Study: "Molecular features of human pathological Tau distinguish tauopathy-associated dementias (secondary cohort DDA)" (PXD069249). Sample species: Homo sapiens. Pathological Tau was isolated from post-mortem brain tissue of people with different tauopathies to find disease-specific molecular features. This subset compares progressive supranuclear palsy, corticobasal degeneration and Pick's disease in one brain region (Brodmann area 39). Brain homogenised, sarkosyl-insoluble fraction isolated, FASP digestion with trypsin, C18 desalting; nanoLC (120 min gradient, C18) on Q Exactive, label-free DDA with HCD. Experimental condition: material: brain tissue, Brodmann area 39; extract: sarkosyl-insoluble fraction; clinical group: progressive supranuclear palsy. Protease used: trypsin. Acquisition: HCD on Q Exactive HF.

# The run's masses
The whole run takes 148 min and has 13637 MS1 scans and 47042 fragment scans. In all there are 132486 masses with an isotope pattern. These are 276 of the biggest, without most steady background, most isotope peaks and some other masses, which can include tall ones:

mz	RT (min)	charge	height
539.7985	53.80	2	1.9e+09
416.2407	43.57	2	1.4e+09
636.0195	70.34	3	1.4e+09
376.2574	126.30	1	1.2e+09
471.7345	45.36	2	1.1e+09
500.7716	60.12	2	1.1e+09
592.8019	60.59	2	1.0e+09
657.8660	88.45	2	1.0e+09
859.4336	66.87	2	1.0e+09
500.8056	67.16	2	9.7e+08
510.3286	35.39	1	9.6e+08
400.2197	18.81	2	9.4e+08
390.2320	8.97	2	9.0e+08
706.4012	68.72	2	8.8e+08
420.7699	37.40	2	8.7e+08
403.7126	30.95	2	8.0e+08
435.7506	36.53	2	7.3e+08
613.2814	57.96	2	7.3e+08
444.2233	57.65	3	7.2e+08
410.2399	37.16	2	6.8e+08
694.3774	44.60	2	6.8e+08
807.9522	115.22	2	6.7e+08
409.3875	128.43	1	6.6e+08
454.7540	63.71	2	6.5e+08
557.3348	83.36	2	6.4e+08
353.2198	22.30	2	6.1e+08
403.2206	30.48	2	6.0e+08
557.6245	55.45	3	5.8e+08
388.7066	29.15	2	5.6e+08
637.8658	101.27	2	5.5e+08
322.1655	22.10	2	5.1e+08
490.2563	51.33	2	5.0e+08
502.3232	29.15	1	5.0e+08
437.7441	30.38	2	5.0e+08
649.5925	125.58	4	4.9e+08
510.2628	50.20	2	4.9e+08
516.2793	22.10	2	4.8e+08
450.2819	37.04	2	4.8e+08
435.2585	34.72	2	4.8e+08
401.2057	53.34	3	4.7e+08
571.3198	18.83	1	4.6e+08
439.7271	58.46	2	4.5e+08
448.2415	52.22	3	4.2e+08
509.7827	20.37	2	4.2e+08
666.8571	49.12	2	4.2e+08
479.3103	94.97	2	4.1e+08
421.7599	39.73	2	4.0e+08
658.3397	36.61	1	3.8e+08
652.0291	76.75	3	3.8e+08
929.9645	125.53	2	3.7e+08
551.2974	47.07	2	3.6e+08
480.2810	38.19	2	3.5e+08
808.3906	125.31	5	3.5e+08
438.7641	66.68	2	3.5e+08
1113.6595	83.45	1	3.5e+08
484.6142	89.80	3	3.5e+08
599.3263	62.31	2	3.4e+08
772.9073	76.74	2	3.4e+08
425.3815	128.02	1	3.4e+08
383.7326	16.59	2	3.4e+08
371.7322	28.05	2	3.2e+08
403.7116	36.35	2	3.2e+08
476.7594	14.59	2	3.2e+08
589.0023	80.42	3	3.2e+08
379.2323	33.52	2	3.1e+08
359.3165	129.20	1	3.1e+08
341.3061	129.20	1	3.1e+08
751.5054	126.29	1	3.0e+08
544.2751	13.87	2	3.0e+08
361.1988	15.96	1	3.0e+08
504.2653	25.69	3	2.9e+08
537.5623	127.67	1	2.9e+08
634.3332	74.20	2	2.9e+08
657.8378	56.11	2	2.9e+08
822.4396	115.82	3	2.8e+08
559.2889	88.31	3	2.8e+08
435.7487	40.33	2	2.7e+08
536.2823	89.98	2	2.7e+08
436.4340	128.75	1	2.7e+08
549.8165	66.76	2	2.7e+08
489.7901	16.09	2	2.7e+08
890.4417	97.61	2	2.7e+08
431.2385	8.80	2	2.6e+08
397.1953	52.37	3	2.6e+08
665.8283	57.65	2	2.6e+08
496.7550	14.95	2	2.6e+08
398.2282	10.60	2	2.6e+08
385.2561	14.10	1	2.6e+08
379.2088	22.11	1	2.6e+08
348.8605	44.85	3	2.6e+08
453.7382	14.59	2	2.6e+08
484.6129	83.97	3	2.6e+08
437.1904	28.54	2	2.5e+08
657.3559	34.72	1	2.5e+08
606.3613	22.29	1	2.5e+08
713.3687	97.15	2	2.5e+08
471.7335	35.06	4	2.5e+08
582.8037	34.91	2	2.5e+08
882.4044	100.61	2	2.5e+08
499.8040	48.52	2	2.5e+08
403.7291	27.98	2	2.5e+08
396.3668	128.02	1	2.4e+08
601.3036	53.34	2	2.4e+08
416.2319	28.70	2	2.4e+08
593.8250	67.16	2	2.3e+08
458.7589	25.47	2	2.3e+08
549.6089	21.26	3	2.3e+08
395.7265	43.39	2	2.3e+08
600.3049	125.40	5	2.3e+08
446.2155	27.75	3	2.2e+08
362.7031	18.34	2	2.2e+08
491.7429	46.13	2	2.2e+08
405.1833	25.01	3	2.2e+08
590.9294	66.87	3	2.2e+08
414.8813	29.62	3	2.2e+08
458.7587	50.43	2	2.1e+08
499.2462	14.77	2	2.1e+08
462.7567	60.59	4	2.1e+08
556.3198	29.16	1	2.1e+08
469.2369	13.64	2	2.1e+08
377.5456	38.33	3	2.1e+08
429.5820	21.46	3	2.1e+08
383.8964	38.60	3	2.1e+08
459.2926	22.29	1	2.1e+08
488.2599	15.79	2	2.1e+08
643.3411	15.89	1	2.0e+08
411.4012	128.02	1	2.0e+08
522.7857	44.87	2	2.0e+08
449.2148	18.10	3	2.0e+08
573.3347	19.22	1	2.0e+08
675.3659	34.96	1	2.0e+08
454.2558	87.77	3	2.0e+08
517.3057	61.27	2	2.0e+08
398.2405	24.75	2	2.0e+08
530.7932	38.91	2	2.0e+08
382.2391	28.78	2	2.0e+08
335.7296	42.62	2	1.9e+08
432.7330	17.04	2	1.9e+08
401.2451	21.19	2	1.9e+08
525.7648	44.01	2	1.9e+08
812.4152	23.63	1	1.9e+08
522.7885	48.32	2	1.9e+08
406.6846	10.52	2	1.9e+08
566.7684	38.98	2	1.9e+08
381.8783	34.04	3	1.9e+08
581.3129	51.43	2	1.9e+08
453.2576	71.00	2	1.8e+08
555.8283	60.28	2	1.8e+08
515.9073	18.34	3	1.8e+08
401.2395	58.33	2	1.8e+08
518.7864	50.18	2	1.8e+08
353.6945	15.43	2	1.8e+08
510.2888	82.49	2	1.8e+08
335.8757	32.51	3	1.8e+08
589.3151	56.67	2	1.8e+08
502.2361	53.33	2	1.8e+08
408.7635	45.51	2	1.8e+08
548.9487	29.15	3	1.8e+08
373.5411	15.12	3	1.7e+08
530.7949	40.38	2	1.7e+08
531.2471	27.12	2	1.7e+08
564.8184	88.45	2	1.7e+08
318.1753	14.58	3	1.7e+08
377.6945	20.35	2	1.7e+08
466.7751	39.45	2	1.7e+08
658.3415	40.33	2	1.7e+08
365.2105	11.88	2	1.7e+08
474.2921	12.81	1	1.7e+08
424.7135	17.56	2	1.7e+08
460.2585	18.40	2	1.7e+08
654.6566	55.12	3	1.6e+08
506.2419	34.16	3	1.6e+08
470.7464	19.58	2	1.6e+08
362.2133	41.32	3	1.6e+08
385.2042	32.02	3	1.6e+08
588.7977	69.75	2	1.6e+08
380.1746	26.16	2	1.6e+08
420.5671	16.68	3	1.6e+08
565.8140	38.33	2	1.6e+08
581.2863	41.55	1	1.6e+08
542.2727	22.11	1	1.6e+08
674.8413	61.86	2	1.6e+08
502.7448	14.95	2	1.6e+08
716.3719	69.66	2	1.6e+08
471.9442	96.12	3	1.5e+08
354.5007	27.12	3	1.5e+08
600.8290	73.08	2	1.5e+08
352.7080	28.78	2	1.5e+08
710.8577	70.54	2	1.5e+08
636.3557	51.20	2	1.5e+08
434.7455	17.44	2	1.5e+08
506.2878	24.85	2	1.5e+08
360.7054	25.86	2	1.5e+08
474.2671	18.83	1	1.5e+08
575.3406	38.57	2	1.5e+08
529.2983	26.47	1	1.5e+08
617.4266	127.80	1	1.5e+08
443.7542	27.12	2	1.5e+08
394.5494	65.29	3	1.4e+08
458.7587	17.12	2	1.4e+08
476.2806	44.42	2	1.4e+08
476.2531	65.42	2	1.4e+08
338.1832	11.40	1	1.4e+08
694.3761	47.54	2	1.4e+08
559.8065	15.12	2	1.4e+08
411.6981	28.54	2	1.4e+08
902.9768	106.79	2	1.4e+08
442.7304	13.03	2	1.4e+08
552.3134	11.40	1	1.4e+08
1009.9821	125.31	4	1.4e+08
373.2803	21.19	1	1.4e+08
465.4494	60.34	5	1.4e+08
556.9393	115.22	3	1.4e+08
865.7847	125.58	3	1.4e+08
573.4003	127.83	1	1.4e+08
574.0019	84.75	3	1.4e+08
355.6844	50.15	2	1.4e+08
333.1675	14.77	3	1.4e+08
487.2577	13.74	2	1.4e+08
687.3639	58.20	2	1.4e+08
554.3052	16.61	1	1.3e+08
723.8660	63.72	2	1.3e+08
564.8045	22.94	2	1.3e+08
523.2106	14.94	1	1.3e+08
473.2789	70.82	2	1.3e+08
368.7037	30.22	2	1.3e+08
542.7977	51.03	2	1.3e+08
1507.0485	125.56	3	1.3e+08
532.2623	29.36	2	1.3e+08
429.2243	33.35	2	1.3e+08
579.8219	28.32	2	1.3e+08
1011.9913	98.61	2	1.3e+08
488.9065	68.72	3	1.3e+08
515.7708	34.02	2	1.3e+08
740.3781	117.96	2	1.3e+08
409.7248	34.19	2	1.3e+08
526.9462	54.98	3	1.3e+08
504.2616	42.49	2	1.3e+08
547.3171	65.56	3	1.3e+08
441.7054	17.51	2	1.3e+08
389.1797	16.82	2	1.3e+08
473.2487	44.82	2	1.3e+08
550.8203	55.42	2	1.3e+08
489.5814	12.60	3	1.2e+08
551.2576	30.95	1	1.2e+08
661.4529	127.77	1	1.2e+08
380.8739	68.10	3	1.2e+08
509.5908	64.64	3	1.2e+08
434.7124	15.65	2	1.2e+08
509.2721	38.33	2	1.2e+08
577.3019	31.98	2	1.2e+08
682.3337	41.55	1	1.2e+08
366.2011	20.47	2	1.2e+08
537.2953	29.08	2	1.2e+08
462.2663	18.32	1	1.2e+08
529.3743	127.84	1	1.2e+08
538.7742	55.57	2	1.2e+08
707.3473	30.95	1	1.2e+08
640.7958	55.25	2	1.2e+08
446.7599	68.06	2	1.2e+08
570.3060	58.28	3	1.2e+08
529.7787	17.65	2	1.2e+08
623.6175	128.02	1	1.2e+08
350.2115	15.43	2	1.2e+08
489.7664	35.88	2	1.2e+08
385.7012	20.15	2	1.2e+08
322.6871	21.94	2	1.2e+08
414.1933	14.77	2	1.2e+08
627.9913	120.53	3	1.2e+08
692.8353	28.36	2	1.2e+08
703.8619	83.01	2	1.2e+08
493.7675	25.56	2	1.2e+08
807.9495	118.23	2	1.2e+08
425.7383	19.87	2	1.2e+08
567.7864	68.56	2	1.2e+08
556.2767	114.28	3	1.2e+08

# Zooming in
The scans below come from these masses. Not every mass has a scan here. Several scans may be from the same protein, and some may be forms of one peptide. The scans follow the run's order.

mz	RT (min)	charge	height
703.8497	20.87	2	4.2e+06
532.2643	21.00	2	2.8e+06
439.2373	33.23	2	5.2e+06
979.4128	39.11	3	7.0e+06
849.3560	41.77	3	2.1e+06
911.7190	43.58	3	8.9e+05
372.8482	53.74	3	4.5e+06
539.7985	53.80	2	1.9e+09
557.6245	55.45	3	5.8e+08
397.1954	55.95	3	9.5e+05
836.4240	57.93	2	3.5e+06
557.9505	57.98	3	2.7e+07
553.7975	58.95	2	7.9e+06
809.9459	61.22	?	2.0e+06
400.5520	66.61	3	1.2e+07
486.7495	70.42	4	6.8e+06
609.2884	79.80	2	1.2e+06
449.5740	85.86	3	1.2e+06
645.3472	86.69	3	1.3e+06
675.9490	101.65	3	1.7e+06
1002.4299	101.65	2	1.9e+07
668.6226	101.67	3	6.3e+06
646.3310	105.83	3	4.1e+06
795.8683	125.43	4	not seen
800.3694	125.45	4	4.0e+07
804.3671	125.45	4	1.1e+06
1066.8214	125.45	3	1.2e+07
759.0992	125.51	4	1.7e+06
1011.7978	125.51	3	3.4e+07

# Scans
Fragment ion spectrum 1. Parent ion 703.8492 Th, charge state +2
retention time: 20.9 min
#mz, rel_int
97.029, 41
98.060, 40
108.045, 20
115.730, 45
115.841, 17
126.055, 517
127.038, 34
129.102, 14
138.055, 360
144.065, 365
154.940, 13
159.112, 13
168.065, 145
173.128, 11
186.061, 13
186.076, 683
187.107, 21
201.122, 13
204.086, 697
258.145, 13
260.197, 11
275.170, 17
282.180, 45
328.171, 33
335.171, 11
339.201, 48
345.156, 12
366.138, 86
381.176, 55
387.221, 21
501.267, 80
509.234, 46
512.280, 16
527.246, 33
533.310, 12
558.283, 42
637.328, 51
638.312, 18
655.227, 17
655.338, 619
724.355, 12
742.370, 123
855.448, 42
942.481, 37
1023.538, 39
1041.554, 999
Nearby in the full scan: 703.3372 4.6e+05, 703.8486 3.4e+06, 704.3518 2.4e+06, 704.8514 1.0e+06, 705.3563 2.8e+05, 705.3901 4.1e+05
Explained peaks: 275.170 is y2 +QK, 501.267 is y4 +PE, 558.283 is y5 +G, 655.338 is y6 +P, 328.171 is y6^2, 742.370 is y7 +S, 855.448 is y8 +L, 942.481 is y9 +S, 187.107 is b2 +VS, 387.221 is b4 +LS, 129.102 is y1-18, 258.145 is y2-17, 637.328 is y6-18, 638.312 is y6-17, 724.355 is y7-18, 282.180 is b3-18, 159.112 is a2, 138.055 is ox HexNAc fragment, 144.065 is ox HexNAc fragment, 168.065 is ox HexNAc-2H2O, 186.076 is ox HexNAc-H2O, 204.086 is ox HexNAc, 366.138 is ox HexHexNAc, 1041.554 is Y0, 173.128 is int(SL-28), 201.122 is int(SL), 381.176 is int(PGPE), 509.234 is int(PGPEQ)
Assignment: VSLSPGPEQK + O-linked sugar of composition HexNAc1Hex1 (+365.132 Da) (site open), probability 0.90
Source protein: Versican core protein (VCAN, P13611)

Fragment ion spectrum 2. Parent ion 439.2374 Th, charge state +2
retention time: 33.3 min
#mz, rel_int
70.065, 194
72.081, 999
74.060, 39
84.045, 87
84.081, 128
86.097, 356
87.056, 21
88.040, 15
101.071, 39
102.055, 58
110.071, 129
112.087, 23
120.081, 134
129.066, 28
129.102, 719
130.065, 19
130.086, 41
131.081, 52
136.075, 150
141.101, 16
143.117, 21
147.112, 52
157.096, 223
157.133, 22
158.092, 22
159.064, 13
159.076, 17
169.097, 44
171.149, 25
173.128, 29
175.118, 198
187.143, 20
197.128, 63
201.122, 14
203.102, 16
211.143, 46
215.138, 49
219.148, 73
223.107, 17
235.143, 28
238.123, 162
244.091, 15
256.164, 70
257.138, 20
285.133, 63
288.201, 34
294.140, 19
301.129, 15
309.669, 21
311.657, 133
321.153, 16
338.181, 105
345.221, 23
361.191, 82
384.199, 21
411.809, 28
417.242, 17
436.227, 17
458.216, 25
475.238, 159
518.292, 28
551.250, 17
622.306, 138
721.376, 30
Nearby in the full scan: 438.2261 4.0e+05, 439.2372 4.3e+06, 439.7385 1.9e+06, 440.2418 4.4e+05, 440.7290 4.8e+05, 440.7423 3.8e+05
Explained peaks: 175.118 is y1 +R, 338.181 is y2 +Y, 475.238 is y3 +H, 622.306 is y4 +F, 311.657 is y4^2, 721.376 is y5 +V, 361.191 is y5^2, 157.096 is b2 +GV, 256.164 is b3 +V, 158.092 is y1-17, 321.153 is y2-17, 458.216 is y3-17, 129.102 is a2, 257.138 is int(FH-28), 285.133 is int(FH), 301.129 is int(HY), 384.199 is int(VFH), 72.081 is Imm-V, 110.071 is Imm-H, 112.087 is Imm-R-17, 120.081 is Imm-F, 136.075 is Imm-Y
Assignment: GVVFHYR, probability 0.95
Source protein: Versican core protein (VCAN, P13611) (or a close relative)

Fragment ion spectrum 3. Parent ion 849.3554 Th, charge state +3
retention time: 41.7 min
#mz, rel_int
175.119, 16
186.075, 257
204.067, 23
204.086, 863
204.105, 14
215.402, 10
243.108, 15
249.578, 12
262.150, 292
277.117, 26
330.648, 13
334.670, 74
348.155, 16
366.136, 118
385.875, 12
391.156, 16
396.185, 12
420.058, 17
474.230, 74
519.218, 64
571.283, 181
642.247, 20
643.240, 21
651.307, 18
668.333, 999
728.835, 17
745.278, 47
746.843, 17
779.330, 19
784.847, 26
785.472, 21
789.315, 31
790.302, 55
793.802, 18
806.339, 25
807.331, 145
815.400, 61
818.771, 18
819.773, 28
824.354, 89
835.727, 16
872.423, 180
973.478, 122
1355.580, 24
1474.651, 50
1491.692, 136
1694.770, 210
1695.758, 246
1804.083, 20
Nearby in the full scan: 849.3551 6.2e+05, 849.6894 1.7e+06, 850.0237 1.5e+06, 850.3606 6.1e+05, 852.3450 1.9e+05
Explained peaks: 175.119 is y1 +R, 262.150 is y2 +S, 474.230 is y4 +PD, 571.283 is y5 +P, 668.333 is y6 +P, 334.670 is y6^2, 815.400 is y7 +F, 872.423 is y8 +G, 973.478 is y9 +T, 277.117 is b2 +FE, 391.156 is b3 +N, 519.218 is b4 +Q, 824.354 is b7 +TGF, 651.307 is y6-17, 806.339 is b7-18, 807.331 is b7-17, 186.075 is ox HexNAc-H2O, 204.086 is ox HexNAc, 366.136 is ox HexHexNAc, 1491.692 is Y0, 1694.770 is Y1, 243.108 is int(NQ)
Assignment: FEN[+1054.3700]QTGFPPPDSR, probability 0.90
Source protein: Versican core protein (VCAN, P13611)

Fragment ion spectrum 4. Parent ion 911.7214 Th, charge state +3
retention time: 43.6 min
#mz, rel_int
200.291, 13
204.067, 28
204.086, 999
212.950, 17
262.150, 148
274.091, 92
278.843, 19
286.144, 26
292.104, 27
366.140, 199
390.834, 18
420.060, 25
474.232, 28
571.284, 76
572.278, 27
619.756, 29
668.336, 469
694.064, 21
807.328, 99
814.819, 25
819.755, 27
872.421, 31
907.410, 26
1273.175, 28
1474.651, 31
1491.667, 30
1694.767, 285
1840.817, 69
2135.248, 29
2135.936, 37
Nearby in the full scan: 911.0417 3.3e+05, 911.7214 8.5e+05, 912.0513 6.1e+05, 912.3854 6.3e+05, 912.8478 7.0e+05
Explained peaks: 262.150 is y2 +SR, 474.232 is y4 +PD, 571.284 is y5 +P, 286.144 is y5^2, 668.336 is y6 +P, 872.421 is y8 +GF, 807.328 is b7-17, 204.086 is ox HexNAc, 366.140 is ox HexHexNAc, 1491.667 is Y0, 1694.767 is Y1, 1840.817 is Y1+Fuc
Assignment: FENQTGFPPPDSR with an N-glycan of about 1241 Da, composition not settled, probability 0.90
Source protein: Versican core protein (VCAN, P13611)

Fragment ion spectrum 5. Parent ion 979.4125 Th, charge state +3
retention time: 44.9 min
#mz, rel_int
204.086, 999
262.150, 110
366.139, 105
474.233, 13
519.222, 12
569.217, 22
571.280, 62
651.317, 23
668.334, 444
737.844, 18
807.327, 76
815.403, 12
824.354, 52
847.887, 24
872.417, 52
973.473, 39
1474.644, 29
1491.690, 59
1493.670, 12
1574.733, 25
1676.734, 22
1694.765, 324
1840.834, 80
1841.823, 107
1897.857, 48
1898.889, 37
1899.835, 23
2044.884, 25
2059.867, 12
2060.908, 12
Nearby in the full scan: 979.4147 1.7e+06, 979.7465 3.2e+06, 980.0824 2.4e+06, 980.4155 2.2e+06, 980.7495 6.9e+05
Explained peaks: 262.150 is y2 +SR, 474.233 is y4 +PD, 571.280 is y5 +P, 668.334 is y6 +P, 815.403 is y7 +F, 872.417 is y8 +G, 973.473 is y9 +T, 519.222 is b4, 824.354 is b7 +TGF, 651.317 is y6-17, 807.327 is b7-17, 204.086 is ox HexNAc, 366.139 is ox HexHexNAc, 847.887 is Y1^2, 1491.690 is Y0, 1694.765 is Y1, 1840.834 is Y1+Fuc, 1897.857 is Y2, 2059.867 is Y3, 1841.823 is Y1+Fuc 13C
Assignment: FEN[+1444.5339]QTGFPPPDSR, probability 0.90
Source protein: Versican core protein (VCAN, P13611)

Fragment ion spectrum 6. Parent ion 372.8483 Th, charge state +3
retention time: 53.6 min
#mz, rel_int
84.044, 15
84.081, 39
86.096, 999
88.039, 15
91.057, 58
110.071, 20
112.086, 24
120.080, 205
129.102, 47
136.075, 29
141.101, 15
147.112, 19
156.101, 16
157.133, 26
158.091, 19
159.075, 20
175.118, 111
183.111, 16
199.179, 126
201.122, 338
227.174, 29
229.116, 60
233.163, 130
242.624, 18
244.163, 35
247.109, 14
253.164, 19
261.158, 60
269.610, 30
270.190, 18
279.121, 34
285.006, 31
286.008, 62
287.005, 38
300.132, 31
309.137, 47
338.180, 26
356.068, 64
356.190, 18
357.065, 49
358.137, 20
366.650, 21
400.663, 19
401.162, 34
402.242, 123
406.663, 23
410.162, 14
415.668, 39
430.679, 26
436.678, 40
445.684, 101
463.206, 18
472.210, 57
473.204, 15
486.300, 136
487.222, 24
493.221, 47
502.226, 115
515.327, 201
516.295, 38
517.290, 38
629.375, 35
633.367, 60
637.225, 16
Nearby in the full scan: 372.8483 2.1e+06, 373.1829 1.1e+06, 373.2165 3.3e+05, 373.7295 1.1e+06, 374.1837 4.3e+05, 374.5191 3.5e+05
Explained peaks: 175.118 is y1 +R, 338.180 is y2 +Y, 366.650 is y6^2, 410.162 is y7^2 +S, 445.684 is y8^2 +A, 502.226 is y9^2 +L, 227.174 is b2 +LL, 158.091 is y1-17, 358.137 is y6-17^2, 401.162 is y7-18^2, 436.678 is y8-18^2, 493.221 is y9-18^2, 199.179 is a2, 159.075 is int(AS), 86.096 is Imm-L/I, 112.086 is Imm-R-17, 136.075 is Imm-Y
Assignment: LLASDAGLYR and a calcium ion in place of two protons (+37.947 Da), position not fixed by the fragments, probability 0.90
Source protein: Versican core protein (VCAN, P13611)

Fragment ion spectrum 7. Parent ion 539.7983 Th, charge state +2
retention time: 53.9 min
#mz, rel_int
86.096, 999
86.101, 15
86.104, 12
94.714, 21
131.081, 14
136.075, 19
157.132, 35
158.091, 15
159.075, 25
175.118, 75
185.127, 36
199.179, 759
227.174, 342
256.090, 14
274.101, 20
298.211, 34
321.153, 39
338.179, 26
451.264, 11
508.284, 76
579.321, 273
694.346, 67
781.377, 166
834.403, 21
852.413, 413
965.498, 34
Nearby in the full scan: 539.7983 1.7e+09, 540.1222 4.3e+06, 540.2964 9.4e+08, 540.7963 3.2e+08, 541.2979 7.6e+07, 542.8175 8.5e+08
Relative to scan 6, this peptide measures about 37.94 Da lighter. The peaks in common include scan 6's b2, y1 and y2.
Explained peaks: 175.118 is y1 +R, 338.179 is y2 +Y, 451.264 is y3 +L, 508.284 is y4 +G, 579.321 is y5 +A, 694.346 is y6 +D, 781.377 is y7 +S, 852.413 is y8 +A, 965.498 is y9 +L, 227.174 is b2 +LL, 298.211 is b3 +A, 158.091 is y1-17, 321.153 is y2-17, 834.403 is y8-18, 199.179 is a2, 131.081 is int(AS-28), 157.132 is int(LA-28), 159.075 is int(AS), 185.127 is int(LA), 256.090 is int(ASD-18), 274.101 is int(ASD), 86.096 is Imm-L/I, 136.075 is Imm-Y
Assignment: LLASDAGLYR, probability 0.99
Source protein: Versican core protein (VCAN, P13611)

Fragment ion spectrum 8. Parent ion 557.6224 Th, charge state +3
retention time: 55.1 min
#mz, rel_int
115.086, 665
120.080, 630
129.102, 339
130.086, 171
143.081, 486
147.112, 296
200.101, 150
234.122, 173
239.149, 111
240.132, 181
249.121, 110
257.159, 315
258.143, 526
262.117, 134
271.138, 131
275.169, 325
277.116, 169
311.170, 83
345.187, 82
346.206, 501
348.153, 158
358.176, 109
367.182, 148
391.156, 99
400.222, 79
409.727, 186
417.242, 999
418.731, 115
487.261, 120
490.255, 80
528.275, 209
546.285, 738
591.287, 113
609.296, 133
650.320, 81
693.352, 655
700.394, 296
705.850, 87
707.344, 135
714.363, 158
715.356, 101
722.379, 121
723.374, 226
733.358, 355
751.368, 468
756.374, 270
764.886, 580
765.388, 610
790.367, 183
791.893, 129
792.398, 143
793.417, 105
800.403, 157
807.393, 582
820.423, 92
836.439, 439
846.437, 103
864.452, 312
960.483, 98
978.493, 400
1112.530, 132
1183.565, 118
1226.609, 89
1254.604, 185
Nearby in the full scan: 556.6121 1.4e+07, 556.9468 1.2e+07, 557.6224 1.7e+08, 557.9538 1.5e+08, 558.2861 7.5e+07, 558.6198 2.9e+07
Explained peaks: 147.112 is y1 +K, 275.169 is y2 +Q, 346.206 is y3 +A, 417.242 is y4 +A, 546.285 is y5 +E, 693.352 is y6 +F, 807.393 is y7 +N, 714.363 is y12^2, 764.886 is y13^2 +T, 800.403 is y14^2 +A, 143.081 is b2 +AA, 487.261 is b5 +TSR, 650.320 is b6 +Y, 751.368 is b7 +T, 864.452 is b8 +L, 978.493 is b9 +N, 1254.604 is b11 +FE, 129.102 is y1-18, 130.086 is y1-17, 257.159 is y2-18, 258.143 is y2-17, 528.275 is y5-18, 790.367 is y7-17, 705.850 is y12-17^2, 756.374 is y13-17^2, 791.893 is y14-17^2, 733.358 is b7-18, 367.182 is b7-18^2, 846.437 is b8-18, 960.483 is b9-18, 115.086 is a2, 723.374 is a7, 1226.609 is a11, 200.101 is int(AQ), 234.122 is int(NF-28), 249.121 is int(FE-28), 262.117 is int(NF), 271.138 is int(AAQ), 277.116 is int(FE), 345.187 is int(TSR), 348.153 is int(FEA), 391.156 is int(NFE), 120.080 is Imm-F, 765.388 is y13^2 13C, 792.398 is y14-17^2 13C
Assignment: AATSRYTLNFEAAQK, probability 0.99
Source protein: Versican core protein (VCAN, P13611)

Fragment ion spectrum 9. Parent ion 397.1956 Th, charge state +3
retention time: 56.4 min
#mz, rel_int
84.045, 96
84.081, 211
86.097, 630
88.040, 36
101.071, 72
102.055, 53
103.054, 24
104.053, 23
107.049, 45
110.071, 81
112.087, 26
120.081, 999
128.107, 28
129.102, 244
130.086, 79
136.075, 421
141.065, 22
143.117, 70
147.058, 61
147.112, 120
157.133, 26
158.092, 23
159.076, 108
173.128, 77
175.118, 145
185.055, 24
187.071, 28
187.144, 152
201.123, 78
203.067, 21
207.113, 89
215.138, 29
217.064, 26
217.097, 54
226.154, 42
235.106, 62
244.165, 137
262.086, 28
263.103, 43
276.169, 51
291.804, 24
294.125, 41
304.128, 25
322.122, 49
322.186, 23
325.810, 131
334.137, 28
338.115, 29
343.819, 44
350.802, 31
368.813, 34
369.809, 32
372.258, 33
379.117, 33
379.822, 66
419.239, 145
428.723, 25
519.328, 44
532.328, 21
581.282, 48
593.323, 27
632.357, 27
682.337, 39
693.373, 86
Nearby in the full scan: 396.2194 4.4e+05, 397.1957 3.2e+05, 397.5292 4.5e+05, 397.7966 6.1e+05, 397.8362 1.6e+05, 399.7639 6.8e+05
Explained peaks: 147.112 is y1 +K, 244.165 is y2 +P, 372.258 is y3 +K, 519.328 is y4 +F, 693.373 is y5 +C[+71.0371], 428.723 is y6^2 +Y, 263.103 is b2 +FD, 334.137 is b3 +A, 129.102 is y1-18, 130.086 is y1-17, 226.154 is y2-18, 235.106 is a2, 84.081 is Imm-K-17, 88.040 is Imm-D, 120.081 is Imm-F, 136.075 is Imm-Y
Assignment: FDAYC[+71.0371]FKPK, probability 0.99
Source protein: Versican core protein (VCAN, P13611)

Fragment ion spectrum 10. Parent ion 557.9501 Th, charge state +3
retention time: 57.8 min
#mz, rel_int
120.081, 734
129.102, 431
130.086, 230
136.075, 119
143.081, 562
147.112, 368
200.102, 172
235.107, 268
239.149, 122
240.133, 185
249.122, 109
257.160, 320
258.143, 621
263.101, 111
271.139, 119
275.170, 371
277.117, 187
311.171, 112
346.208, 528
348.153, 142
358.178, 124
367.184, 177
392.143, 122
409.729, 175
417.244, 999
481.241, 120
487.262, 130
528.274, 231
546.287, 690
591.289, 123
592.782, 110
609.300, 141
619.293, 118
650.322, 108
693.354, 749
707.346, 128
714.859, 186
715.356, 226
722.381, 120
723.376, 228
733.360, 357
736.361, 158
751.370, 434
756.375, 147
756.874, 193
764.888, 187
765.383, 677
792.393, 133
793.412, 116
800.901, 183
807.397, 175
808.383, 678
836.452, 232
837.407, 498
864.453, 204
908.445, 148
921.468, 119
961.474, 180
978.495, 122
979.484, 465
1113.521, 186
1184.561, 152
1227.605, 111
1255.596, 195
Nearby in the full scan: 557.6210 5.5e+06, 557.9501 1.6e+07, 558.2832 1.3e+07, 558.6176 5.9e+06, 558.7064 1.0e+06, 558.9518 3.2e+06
Against scan 8, this peptide measures about 0.98 Da heavier. The peaks in common include that scan's b7, b8, y1, y2, y3, y4, y5 and y6. Moved by the same mass, divided by the ion's charge: that scan's b9 to 979.484, b11 to 1255.596, y7 to 808.383, y12^2 to 714.859, y13^2 to 765.383.
Explained peaks: 147.112 is y1 +K, 275.170 is y2 +Q, 346.208 is y3 +A, 417.244 is y4 +A, 546.287 is y5 +E, 693.354 is y6 +F, 808.383 is y7 +N[+0.9840], 921.468 is y8 +L, 714.859 is y12^2, 765.383 is y13^2 +T, 800.901 is y14^2 +A, 143.081 is b2 +AA, 487.262 is b5 +TSR, 650.322 is b6 +Y, 751.370 is b7 +T, 864.453 is b8 +L, 979.484 is b9 +N[+0.9840], 1255.596 is b11 +FE, 129.102 is y1-18, 130.086 is y1-17, 257.160 is y2-18, 258.143 is y2-17, 528.274 is y5-18, 756.375 is y13-18^2, 756.874 is y13-17^2, 792.393 is y14-17^2, 733.360 is b7-18, 367.184 is b7-18^2, 961.474 is b9-18, 481.241 is b9-18^2, 619.293 is b11-18^2, 723.376 is a7, 1227.605 is a11, 200.102 is int(AQ), 235.107 is int(N[+0.9840]F-28), 249.122 is int(FE-28), 263.101 is int(N[+0.9840]F), 271.139 is int(AAQ), 277.117 is int(FE), 348.153 is int(FEA), 392.143 is int(N[+0.9840]FE), 120.081 is Imm-F, 136.075 is Imm-Y, 715.356 is y12^2 13C
Assignment: AATSRYTLN[+0.9840]FEAAQK, probability 0.99
Source protein: Versican core protein (VCAN, P13611)

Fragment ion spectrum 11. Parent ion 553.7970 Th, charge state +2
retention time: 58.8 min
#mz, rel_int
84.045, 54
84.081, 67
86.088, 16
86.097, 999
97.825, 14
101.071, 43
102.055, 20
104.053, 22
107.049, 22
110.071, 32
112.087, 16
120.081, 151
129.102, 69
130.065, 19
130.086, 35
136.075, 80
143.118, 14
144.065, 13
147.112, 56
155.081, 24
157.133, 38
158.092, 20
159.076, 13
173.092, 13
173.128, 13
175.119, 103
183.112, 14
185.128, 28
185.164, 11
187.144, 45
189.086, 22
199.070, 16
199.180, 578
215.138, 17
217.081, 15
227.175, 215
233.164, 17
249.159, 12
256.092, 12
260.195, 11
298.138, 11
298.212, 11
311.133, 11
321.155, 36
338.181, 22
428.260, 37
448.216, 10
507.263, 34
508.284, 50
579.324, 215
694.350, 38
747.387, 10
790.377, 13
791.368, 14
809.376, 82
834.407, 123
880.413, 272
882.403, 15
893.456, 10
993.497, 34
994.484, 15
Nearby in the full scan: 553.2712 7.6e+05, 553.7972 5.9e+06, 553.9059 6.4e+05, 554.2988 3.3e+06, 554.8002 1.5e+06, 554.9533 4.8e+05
Compared with scan 7, the neutral mass is about 28.00 Da heavier. Recurring here: scan 7's b2, b3, y1, y2, y4, y5 and y6. Moved by the same mass: scan 7's y7 to 809.376, y8 to 880.413, y9 to 993.497.
Explained peaks: 175.119 is y1 +R, 338.181 is y2 +Y, 508.284 is y4 +GL, 579.324 is y5 +A, 694.350 is y6 +D, 809.376 is y7 +S[+27.9949], 880.413 is y8 +A, 993.497 is y9 +L, 227.175 is b2 +LL, 298.212 is b3 +A, 158.092 is y1-17, 321.155 is y2-17, 791.368 is y7-18, 199.180 is a2, 157.133 is int(LA-28), 185.128 is int(LA), 86.097 is Imm-L/I, 112.087 is Imm-R-17, 136.075 is Imm-Y
Assignment: LLAS[+27.9949]DAGLYR, probability 0.90
Source protein: Versican core protein (VCAN, P13611)

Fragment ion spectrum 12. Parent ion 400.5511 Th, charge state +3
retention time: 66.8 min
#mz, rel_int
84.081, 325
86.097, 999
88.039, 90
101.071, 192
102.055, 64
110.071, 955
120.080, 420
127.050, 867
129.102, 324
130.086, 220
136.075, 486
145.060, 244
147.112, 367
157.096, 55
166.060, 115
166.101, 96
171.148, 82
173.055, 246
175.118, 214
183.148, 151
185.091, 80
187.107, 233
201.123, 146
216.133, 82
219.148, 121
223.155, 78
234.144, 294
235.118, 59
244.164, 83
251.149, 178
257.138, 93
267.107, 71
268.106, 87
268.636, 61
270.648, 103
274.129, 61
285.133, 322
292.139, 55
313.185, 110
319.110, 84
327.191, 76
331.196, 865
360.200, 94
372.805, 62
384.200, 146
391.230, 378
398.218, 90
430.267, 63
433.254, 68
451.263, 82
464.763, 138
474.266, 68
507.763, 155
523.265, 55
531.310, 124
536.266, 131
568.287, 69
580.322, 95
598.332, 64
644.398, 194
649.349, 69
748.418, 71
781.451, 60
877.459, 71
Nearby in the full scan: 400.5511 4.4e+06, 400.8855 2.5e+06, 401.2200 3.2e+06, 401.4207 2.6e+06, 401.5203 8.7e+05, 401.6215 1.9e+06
Explained peaks: 147.112 is y1 +K, 234.144 is y2 +S, 331.196 is y3 +P, 166.101 is y3^2, 430.267 is y4 +V, 531.310 is y5 +T, 644.398 is y6 +L, 781.451 is y7 +H, 391.230 is y7^2, 464.763 is y8^2 +F, 173.055 is b2 +GD, 129.102 is y1-18, 130.086 is y1-17, 216.133 is y2-18, 313.185 is y3-18, 157.096 is y3-18^2, 145.060 is a2, 185.091 is int(PS), 201.123 is int(TV), 223.155 is int(HL-28), 251.149 is int(HL), 257.138 is int(FH-28), 285.133 is int(FH), 384.200 is int(VFH), 398.218 is int(FHL), 451.263 is int(HLTV), 84.081 is Imm-K-17, 86.097 is Imm-L/I, 88.039 is Imm-D, 110.071 is Imm-H, 120.080 is Imm-F
Assignment: GDVFHLTVPSK, probability 0.99
Source protein: Versican core protein (VCAN, P13611)

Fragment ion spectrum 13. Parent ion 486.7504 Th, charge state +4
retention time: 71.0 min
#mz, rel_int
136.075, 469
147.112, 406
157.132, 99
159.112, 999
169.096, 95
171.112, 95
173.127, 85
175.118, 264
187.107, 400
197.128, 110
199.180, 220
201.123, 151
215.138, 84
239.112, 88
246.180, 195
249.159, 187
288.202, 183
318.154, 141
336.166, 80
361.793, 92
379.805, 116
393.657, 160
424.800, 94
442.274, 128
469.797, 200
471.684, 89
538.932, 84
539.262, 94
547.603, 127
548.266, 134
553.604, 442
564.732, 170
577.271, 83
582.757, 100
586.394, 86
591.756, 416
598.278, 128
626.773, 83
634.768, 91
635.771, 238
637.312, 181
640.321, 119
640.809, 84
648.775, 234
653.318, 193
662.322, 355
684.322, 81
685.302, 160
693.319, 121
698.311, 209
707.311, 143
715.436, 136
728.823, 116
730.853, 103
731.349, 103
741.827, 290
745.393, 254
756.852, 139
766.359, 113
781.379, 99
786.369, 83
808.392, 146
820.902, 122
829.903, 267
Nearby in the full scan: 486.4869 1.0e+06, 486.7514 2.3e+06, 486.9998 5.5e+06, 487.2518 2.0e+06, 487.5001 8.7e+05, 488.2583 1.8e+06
Explained peaks: 147.112 is y1 +K, 246.180 is y2 +V, 173.127 is y3^2 +V, 662.322 is y13^2, 730.853 is y14^2 +H, 781.379 is y15^2 +T, 829.903 is y16^2 +P, 553.604 is y16^3, 187.107 is b2 +VS, 215.138 is y4-17^2, 653.318 is y13-18^2, 820.902 is y16-18^2, 169.096 is b2-18, 159.112 is a2, 318.154 is int(PTH-18), 336.166 is int(PTH), 731.349 is y14^2 13C
Assignment: VSVPTHPEAVGDASLTVVK with a potassium ion in place of a proton (+37.956 Da); the site is not settled, probability 0.90
Source protein: Versican core protein (VCAN, P13611)

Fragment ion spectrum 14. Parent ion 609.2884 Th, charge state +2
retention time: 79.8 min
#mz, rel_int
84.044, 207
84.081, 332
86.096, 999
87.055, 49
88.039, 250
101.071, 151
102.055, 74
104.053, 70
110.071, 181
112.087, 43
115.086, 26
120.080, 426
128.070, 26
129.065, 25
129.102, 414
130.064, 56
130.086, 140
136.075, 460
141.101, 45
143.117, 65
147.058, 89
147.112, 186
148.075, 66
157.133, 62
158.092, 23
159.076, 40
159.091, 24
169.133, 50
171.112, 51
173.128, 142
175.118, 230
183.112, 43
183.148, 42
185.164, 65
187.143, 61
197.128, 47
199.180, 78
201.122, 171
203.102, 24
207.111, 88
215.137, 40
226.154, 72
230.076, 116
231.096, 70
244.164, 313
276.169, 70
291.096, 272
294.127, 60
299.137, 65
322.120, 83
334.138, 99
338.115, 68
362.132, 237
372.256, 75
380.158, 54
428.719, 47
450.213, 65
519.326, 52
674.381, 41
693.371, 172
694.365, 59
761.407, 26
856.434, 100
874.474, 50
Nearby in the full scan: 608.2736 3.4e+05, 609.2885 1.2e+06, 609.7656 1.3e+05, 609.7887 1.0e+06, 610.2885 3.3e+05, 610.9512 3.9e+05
Relative to scan 9, the neutral mass is about 28.00 Da heavier. The peaks in common include that scan's y1, y2, y3, y4, y5 and y6^2. Moved by the same mass: that scan's b2 to 291.096, b3 to 362.132.
Explained peaks: 147.112 is y1 +K, 244.164 is y2 +P, 372.256 is y3 +K, 519.326 is y4 +F, 693.371 is y5 +C[+71.0371], 856.434 is y6 +Y, 428.719 is y6^2, 291.096 is b2 +[+27.9949]-FD, 362.132 is b3 +A, 129.102 is y1-18, 130.086 is y1-17, 226.154 is y2-18, 148.075 is a1, 334.138 is a3, 450.213 is int(C[+71.0371]FK), 84.081 is Imm-K-17, 88.039 is Imm-D, 120.080 is Imm-F, 136.075 is Imm-Y
Assignment: [+27.9949]-FDAYC[+71.0371]FKPK, probability 0.85
Source protein: Versican core protein (VCAN, P13611)

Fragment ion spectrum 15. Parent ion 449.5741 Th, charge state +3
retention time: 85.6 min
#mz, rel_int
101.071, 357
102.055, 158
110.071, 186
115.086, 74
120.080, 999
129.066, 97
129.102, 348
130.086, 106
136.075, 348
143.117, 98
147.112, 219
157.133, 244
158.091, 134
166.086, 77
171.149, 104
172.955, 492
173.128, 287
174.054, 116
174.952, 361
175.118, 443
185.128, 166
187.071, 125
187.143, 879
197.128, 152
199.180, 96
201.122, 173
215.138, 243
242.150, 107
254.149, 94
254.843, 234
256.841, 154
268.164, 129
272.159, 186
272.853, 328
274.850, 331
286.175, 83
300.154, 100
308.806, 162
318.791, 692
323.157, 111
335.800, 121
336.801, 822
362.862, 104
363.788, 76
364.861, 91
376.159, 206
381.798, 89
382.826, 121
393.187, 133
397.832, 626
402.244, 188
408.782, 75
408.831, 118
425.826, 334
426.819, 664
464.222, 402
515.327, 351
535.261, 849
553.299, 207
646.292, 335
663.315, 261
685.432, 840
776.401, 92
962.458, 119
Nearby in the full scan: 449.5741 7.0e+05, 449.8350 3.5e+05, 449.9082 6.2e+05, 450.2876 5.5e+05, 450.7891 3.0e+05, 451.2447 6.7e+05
Explained peaks: 175.118 is y1 +R, 393.187 is y2 +W[+31.9898], 464.222 is y3 +A, 535.261 is y4 +A, 663.315 is y5 +Q, 776.401 is y6 +L, 962.458 is y8 +GE, 185.128 is b2 +LA, 286.175 is b3 +T, 158.091 is y1-17, 376.159 is y2-17, 646.292 is y5-17, 268.164 is b3-18, 553.299 is b6-18, 157.133 is a2, 254.149 is int(ATV-18), 272.159 is int(ATV), 300.154 is int(GEL), 101.071 is Imm-Q, 102.055 is Imm-E
Assignment: LATVGELQAAW[+31.9898]R, probability 0.90
Source protein: Versican core protein (VCAN, P13611)

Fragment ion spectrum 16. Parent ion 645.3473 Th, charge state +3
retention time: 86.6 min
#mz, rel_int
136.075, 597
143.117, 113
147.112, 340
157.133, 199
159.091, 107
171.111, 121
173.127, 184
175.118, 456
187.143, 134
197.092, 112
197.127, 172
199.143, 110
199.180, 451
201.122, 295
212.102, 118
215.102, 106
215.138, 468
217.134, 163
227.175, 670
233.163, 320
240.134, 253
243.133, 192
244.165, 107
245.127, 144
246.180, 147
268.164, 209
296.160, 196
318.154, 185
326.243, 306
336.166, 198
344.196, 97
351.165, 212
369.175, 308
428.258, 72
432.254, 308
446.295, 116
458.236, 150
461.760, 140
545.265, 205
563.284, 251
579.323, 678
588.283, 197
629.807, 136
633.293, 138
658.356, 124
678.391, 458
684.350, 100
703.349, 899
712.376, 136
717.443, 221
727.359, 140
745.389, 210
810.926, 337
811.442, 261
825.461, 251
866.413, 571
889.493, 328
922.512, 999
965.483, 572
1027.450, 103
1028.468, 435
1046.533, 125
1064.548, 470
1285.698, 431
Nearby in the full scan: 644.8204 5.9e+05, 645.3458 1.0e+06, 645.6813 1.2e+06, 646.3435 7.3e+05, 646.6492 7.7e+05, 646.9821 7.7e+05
Against scan 13, this peptide measures about 9.95 Da lighter. The peaks in common include scan 13's y1, y2 and y3^2.
Explained peaks: 147.112 is y1 +K, 246.180 is y2 +V, 173.127 is y3^2 +V, 446.295 is y4 +T, 717.443 is y7 +ASL, 889.493 is y9 +GD, 1285.698 is y13, 810.926 is y16^2 +PTH, 215.102 is b2 +[+27.9949]-VS, 215.138 is y4-17^2, 197.092 is b2-18, 296.160 is b3-18
Assignment: [+27.9949]-VSVPTHPEAVGDASLTVVK, probability 0.50; VS[+27.9949]VPTHPEAVGDASLTVVK, probability 0.40
Source protein: Versican core protein (VCAN, P13611)

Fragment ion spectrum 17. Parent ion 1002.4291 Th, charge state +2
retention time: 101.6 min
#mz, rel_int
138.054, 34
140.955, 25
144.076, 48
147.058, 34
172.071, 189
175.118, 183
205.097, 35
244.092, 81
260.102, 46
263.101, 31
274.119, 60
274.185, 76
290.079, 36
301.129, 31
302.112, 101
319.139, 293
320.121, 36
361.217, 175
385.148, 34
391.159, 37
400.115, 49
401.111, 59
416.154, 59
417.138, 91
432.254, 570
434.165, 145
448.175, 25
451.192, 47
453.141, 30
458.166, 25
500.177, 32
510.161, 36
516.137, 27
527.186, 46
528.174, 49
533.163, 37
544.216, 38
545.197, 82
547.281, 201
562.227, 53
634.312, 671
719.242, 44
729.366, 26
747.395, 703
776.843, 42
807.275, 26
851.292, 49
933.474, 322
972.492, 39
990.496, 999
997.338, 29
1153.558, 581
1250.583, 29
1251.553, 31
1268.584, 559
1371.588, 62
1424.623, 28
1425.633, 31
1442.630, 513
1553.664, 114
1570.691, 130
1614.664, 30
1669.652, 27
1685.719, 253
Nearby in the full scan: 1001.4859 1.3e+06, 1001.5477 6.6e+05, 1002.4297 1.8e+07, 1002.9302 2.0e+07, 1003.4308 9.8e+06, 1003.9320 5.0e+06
Explained peaks: 175.118 is y1 +R, 274.185 is y2 +V, 361.217 is y3 +S, 432.254 is y4 +A, 547.281 is y5 +D, 634.312 is y6 +S, 747.395 is y7 +L, 933.474 is y8 +W, 990.496 is y9 +G, 1153.558 is y10 +Y, 1268.584 is y11 +D, 1442.630 is y12 +C[+71.0371], 1570.691 is y13 +Q, 1685.719 is y14 +D, 172.071 is b2 +NG, 319.139 is b3 +F, 434.165 is b4 +D, 562.227 is b5 +Q, 851.292 is b7 +C[+71.0371]D, 972.492 is y9-18, 1250.583 is y11-18, 1251.553 is y11-17, 1424.623 is y12-18, 1553.664 is y13-17, 776.843 is y13-18^2, 301.129 is b3-18, 302.112 is b3-17, 416.154 is b4-18, 417.138 is b4-17, 544.216 is b5-18, 545.197 is b5-17, 719.242 is b6-17, 997.338 is b8-17, 144.076 is a2, 205.097 is int(GF), 244.092 is int(DQ), 263.101 is int(FD), 290.079 is int(C[+71.0371]D), 320.121 is int(GFD), 391.159 is int(FDQ), 453.141 is int(C[+71.0371]DY), 510.161 is int(C[+71.0371]DYG), 533.163 is int(DQC[+71.0371]D), 1425.633 is y12-18 13C
Assignment: NGFDQC[+71.0371]DYGWLSDASVR, probability 0.99
Source protein: Versican core protein (VCAN, P13611)

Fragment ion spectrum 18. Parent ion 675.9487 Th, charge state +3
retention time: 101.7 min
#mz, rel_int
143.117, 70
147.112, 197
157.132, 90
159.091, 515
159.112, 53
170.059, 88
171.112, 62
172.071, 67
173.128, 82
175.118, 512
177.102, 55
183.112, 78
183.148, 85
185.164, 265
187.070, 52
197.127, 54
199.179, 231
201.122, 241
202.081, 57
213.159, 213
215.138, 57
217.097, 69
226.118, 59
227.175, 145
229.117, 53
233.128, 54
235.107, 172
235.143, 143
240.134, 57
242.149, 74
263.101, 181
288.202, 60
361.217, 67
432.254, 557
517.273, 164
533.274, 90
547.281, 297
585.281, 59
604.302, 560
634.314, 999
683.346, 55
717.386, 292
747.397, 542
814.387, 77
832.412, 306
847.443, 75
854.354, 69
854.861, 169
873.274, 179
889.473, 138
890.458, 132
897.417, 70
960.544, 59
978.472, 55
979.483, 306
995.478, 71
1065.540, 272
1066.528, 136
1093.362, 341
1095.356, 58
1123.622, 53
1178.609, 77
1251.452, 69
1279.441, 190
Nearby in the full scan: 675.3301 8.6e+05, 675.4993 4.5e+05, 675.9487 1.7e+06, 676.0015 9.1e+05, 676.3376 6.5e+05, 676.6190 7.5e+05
Relative to scan 17, this peptide measures about 21.98 Da heavier. The peaks in common include scan 17's b2, y1, y3, y4, y5, y6 and y7. Moved by the same mass: that scan's b7 to 873.274.
Explained peaks: 175.118 is y1 +R, 361.217 is y3 +SV, 432.254 is y4 +A, 547.281 is y5 +D, 634.314 is y6 +S, 747.397 is y7 +L, 854.354 is y14^2, 172.071 is b2 +NG, 873.274 is b7, 1093.362 is b9 +YG, 1279.441 is b10 +W, 1251.452 is a10, 173.128 is int(LS-28), 183.112 is int(LS-18), 187.070 is int(DA), 201.122 is int(LS), 159.091 is Imm-W
Assignment: NGFDQC[+71.0371]DYGWLSDASVR, carrying a sodium ion in place of a proton (+21.982 Da) at an undetermined site, probability 0.90
Source protein: Versican core protein (VCAN, P13611)

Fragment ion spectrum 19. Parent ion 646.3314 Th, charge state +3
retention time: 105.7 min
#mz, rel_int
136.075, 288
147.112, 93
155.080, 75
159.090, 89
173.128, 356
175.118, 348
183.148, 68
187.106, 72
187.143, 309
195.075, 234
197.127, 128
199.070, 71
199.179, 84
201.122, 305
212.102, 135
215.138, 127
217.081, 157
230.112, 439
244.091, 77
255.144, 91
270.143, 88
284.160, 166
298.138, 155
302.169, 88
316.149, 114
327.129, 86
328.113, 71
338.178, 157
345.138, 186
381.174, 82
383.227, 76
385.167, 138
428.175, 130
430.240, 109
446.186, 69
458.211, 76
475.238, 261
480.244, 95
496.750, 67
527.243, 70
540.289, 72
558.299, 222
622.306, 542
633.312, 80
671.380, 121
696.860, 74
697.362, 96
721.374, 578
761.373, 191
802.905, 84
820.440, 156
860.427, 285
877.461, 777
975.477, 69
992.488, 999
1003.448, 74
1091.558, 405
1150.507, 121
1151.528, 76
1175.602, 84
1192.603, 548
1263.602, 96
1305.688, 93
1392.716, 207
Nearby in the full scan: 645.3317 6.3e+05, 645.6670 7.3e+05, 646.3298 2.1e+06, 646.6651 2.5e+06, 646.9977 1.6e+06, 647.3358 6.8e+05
Relative to scan 2, this peptide measures about 1059.51 Da heavier. Recurring here: scan 2's y1, y2, y3, y4 and y5.
Explained peaks: 175.118 is y1 +R, 338.178 is y2 +Y, 475.238 is y3 +H, 622.306 is y4 +F, 721.374 is y5 +V, 820.440 is y6 +V, 877.461 is y7 +G, 992.488 is y8 +D, 496.750 is y8^2, 1091.558 is y9 +V, 1192.603 is y10 +T, 1305.688 is y11 +L, 1392.716 is y12 +S, 696.860 is y12^2, 230.112 is b2 +TQ, 345.138 is b3 +D, 446.186 is b4 +T, 458.211 is y3-17, 212.102 is b2-18, 327.129 is b3-18, 328.113 is b3-17, 428.175 is b4-18, 527.243 is b5-18, 173.128 is int(TV-28), 187.106 is int(VS), 187.143 is int(LT-28), 197.127 is int(LT-18), 199.070 is int(DT-18), 201.122 is int(TV), 215.138 is int(LT), 217.081 is int(DT), 244.091 is int(QD), 284.160 is int(SLT-18), 298.138 is int(DTV-18), 302.169 is int(SLT), 316.149 is int(DTV), 136.075 is Imm-Y, 697.362 is y12^2 13C
Assignment: TQDTVSLTVDGVVFHYR, probability 0.99
Source protein: Versican core protein (VCAN, P13611)

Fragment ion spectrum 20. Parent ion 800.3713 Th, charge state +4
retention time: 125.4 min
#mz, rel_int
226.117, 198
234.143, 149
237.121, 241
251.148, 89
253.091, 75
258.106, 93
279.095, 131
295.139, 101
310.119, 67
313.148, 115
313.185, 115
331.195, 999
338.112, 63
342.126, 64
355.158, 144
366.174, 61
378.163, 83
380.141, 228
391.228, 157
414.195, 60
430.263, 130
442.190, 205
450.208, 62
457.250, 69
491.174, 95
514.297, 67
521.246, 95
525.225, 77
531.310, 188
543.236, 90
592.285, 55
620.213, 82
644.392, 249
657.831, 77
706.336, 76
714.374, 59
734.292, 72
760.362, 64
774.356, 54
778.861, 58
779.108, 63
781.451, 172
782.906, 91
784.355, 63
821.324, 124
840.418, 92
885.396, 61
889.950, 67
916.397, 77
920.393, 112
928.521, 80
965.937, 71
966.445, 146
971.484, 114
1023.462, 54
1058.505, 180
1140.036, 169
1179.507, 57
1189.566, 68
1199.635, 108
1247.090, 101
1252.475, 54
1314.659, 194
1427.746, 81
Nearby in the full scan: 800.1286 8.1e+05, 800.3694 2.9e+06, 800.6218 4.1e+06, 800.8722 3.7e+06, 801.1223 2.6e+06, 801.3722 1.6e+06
Relative to scan 12, the neutral mass is about 1998.82 Da heavier. Shared peaks include scan 12's y2, y3, y4, y5, y6, y7 and y7^2.
Explained peaks: 234.143 is y2 +SK, 331.195 is y3 +P, 430.263 is y4 +V, 531.310 is y5 +T, 644.392 is y6 +L, 781.451 is y7 +H, 391.228 is y7^2, 928.521 is y8 +F, 514.297 is y9^2 +V, 1199.635 is y11 +GD, 1314.659 is y12 +D, 657.831 is y12^2, 1427.746 is y13 +L, 714.374 is y13^2, 782.906 is y14^2 +H, 840.418 is y15^2 +D, 889.950 is y16^2 +V, 971.484 is y17^2 +Y, 1058.505 is y18^2 +C[+71.0371], 1140.036 is y19^2 +Y, 760.362 is y19^3, 1189.566 is y20^2 +V, 1247.090 is y21^2 +D, 313.148 is b3 +SPQ, 442.190 is b4 +E, 543.236 is b5 +T, 821.324 is b7 +YD, 920.393 is b8 +V, 313.185 is y3-18, 295.139 is b3-18, 525.225 is b5-18, 414.195 is a4, 226.117 is int(PQ), 251.148 is int(HL), 253.091 is int(DH), 258.106 is int(QE), 279.095 is int(YD), 310.119 is int(YC[+71.0371]-28), 338.112 is int(YC[+71.0371]), 355.158 is int(PQE), 366.174 is int(DHL), 378.163 is int(YDV), 380.141 is int(TYD), 734.292 is int(PQETYD)
Assignment: SPQETYDVYC[+71.0371]YVDHLDGDVFHLTVPSK, probability 0.99
Source protein: Versican core protein (VCAN, P13611)

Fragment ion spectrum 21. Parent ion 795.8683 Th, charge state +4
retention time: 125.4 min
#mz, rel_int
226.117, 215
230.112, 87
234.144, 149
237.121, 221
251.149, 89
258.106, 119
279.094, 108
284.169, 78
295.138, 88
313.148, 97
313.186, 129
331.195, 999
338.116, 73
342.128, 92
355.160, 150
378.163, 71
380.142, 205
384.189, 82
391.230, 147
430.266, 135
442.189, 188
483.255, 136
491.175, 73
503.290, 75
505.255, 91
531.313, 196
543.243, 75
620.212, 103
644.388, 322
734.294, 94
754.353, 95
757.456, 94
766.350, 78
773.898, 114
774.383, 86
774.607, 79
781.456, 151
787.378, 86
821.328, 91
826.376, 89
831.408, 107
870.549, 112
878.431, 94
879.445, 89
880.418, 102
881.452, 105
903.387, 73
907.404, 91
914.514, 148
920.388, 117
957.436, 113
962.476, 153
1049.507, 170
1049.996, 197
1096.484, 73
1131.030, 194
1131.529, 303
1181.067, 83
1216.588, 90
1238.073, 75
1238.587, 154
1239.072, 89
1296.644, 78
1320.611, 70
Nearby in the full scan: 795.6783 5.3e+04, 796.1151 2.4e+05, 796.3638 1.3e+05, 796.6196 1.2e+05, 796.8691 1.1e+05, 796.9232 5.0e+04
Explained peaks: 234.144 is y2 +SK, 331.195 is y3 +P, 430.266 is y4 +V, 531.313 is y5 +T, 644.388 is y6 +L, 781.456 is y7 +H, 391.230 is y7^2, 1296.644 is y12, 773.898 is y14^2 +HL, 831.408 is y15^2 +D, 962.476 is y17^2 +YV, 1049.507 is y18^2 +C[+71.0371], 1131.030 is y19^2 +Y, 754.353 is y19^3, 787.378 is y20^3 +V, 1238.073 is y21^2 +D, 313.148 is b3 +SPQ, 442.189 is b4 +E, 543.243 is b5 +T, 821.328 is b7 +YD, 920.388 is b8 +V, 313.186 is y3-18, 295.138 is b3-18, 226.117 is int(PQ), 230.112 is int(QE-28), 251.149 is int(HL), 258.106 is int(QE), 279.094 is int(YD), 338.116 is int(YC[+71.0371]), 355.160 is int(PQE), 378.163 is int(YDV), 380.142 is int(TYD), 734.294 is int(PQETYD), 1131.529 is y19^2 13C
Assignment: SPQETYDVYC[+71.0371]YVDHLD[-18.0106]GDVFHLTVPSK, probability 0.40; SPQETYDVYC[+71.0371]YVDHLDGD[-18.0106]VFHLTVPSK, probability 0.40
Source protein: Versican core protein (VCAN, P13611)

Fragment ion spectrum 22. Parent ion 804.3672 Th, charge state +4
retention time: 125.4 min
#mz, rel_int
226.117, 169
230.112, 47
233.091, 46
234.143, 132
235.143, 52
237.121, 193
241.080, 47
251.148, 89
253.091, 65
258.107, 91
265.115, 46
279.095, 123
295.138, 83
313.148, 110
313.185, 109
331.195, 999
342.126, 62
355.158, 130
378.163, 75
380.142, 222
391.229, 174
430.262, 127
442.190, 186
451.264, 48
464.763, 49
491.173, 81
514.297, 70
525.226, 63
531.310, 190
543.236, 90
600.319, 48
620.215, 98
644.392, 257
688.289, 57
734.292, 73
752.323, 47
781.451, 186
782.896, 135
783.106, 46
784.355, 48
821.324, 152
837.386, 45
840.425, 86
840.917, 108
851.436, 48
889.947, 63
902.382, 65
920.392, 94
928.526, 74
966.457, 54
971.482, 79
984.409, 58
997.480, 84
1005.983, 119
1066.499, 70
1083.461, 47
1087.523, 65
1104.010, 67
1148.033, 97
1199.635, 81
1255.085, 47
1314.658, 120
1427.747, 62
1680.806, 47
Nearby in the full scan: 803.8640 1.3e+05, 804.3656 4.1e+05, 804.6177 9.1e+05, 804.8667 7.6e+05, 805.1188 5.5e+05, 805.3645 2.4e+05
Explained peaks: nothing assigned
Assignment: unassigned

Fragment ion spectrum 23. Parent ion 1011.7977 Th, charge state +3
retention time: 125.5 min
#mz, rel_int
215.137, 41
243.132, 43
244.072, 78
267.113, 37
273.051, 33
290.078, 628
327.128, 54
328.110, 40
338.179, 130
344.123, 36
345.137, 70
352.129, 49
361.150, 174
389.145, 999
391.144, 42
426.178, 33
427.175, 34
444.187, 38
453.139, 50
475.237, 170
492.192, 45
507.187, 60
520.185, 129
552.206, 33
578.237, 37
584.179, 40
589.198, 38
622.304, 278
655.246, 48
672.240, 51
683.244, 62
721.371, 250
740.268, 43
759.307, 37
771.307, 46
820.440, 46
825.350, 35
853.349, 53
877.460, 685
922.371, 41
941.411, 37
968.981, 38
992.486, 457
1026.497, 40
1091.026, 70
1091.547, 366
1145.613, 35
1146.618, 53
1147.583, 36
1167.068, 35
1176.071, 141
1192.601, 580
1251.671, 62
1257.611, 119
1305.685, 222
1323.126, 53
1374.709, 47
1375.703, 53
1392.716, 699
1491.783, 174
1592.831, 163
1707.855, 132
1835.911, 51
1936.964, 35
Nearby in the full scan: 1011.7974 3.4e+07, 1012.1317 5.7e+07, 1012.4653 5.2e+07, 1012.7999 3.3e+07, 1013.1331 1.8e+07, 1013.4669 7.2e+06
Relative to scan 19, this peptide measures about 1096.40 Da heavier. Recurring here: that scan's y5, y6, y7, y8, y9, y10, y11 and y12.
Explained peaks: 338.179 is y2 +YR, 475.237 is y3 +H, 622.304 is y4 +F, 721.371 is y5 +V, 820.440 is y6 +V, 877.460 is y7 +G, 992.486 is y8 +D, 1091.547 is y9 +V, 1192.601 is y10 +T, 1305.685 is y11 +L, 1392.716 is y12 +S, 1491.783 is y13 +V, 1592.831 is y14 +T, 1707.855 is y15 +D, 1835.911 is y16 +Q, 1936.964 is y17 +T, 968.981 is y17^2, 1026.497 is y18^2 +D, 1091.026 is y19^2 +E, 1176.071 is y21^2 +GI, 1257.611 is y22^2 +Y, 1323.126 is y23^2 +M, 290.078 is b2 +C[+71.0371]D, 389.145 is b3 +V, 520.185 is b4 +M, 683.244 is b5 +Y, 740.268 is b6 +G, 853.349 is b7 +I, 1374.709 is y12-18, 1167.068 is y21-18^2, 361.150 is a3, 492.192 is a4, 215.137 is int(LT), 243.132 is int(IE), 327.128 is int(DTQ-18), 345.137 is int(DTQ), 352.129 is int(MYG), 1375.703 is y12-18 13C
Assignment: C[+71.0371]DVMYGIEDTQDTVSLTVDGVVFHYR, probability 0.90
Source protein: Versican core protein (VCAN, P13611)

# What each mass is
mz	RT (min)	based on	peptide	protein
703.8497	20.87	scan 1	VSLSPGPEQK plus O-linked sugar of composition HexNAc1Hex1 (+365.132 Da), site not determined	VCAN
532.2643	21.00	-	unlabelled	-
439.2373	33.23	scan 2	GVVFHYR	VCAN (or a close relative)
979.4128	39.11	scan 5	FEN[+1444.5339]QTGFPPPDSR	VCAN
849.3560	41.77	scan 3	FEN[+1054.3700]QTGFPPPDSR	VCAN
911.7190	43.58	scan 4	FENQTGFPPPDSR plus an N-glycan near 1241 Da; its composition is open	VCAN
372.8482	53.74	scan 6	LLASDAGLYR with a calcium ion in place of two protons (+37.947 Da); the site is not settled	VCAN
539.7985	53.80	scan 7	LLASDAGLYR	VCAN
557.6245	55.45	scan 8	AATSRYTLNFEAAQK	VCAN
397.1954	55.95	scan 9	FDAYC[+71.0371]FKPK	VCAN
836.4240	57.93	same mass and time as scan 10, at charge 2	AATSRYTLN[+0.9840]FEAAQK	VCAN
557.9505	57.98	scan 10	AATSRYTLN[+0.9840]FEAAQK	VCAN
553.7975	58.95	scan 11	LLAS[+27.9949]DAGLYR	VCAN
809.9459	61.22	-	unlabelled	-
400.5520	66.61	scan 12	GDVFHLTVPSK	VCAN
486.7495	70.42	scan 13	VSVPTHPEAVGDASLTVVK and a potassium ion in place of a proton (+37.956 Da), position not fixed by the fragments	VCAN
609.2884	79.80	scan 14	[+27.9949]-FDAYC[+71.0371]FKPK	VCAN
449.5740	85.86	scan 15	LATVGELQAAW[+31.9898]R	VCAN
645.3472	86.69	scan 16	[+27.9949]-VSVPTHPEAVGDASLTVVK (site uncertain)	VCAN
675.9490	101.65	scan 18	NGFDQC[+71.0371]DYGWLSDASVR with a sodium ion in place of a proton (+21.982 Da) (unlocalised)	VCAN
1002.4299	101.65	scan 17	NGFDQC[+71.0371]DYGWLSDASVR	VCAN
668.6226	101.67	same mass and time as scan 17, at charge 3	NGFDQC[+71.0371]DYGWLSDASVR	VCAN
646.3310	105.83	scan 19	TQDTVSLTVDGVVFHYR	VCAN
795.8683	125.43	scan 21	SPQETYDVYC[+71.0371]YVDHLD[-18.0106]GDVFHLTVPSK (site uncertain)	VCAN
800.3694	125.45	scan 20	SPQETYDVYC[+71.0371]YVDHLDGDVFHLTVPSK	VCAN
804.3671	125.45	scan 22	unlabelled	-
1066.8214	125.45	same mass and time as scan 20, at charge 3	SPQETYDVYC[+71.0371]YVDHLDGDVFHLTVPSK	VCAN
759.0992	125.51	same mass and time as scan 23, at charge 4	C[+71.0371]DVMYGIEDTQDTVSLTVDGVVFHYR	VCAN
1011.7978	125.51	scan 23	C[+71.0371]DVMYGIEDTQDTVSLTVDGVVFHYR	VCAN

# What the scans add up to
- Scans 1, 2, 3, 4, 5, 6, 7, 8, 9, 10, 11, 12, 13, 14, 15, 16, 17, 18, 19, 20, 21 and 23: 13 peptides of Versican core protein (VCAN, P13611). These scans cover residues 101-170, 234-260, 277-305, 328-349 and 1130-1139 of its 3396 residues. 1 of the peptides could also come from a close relative.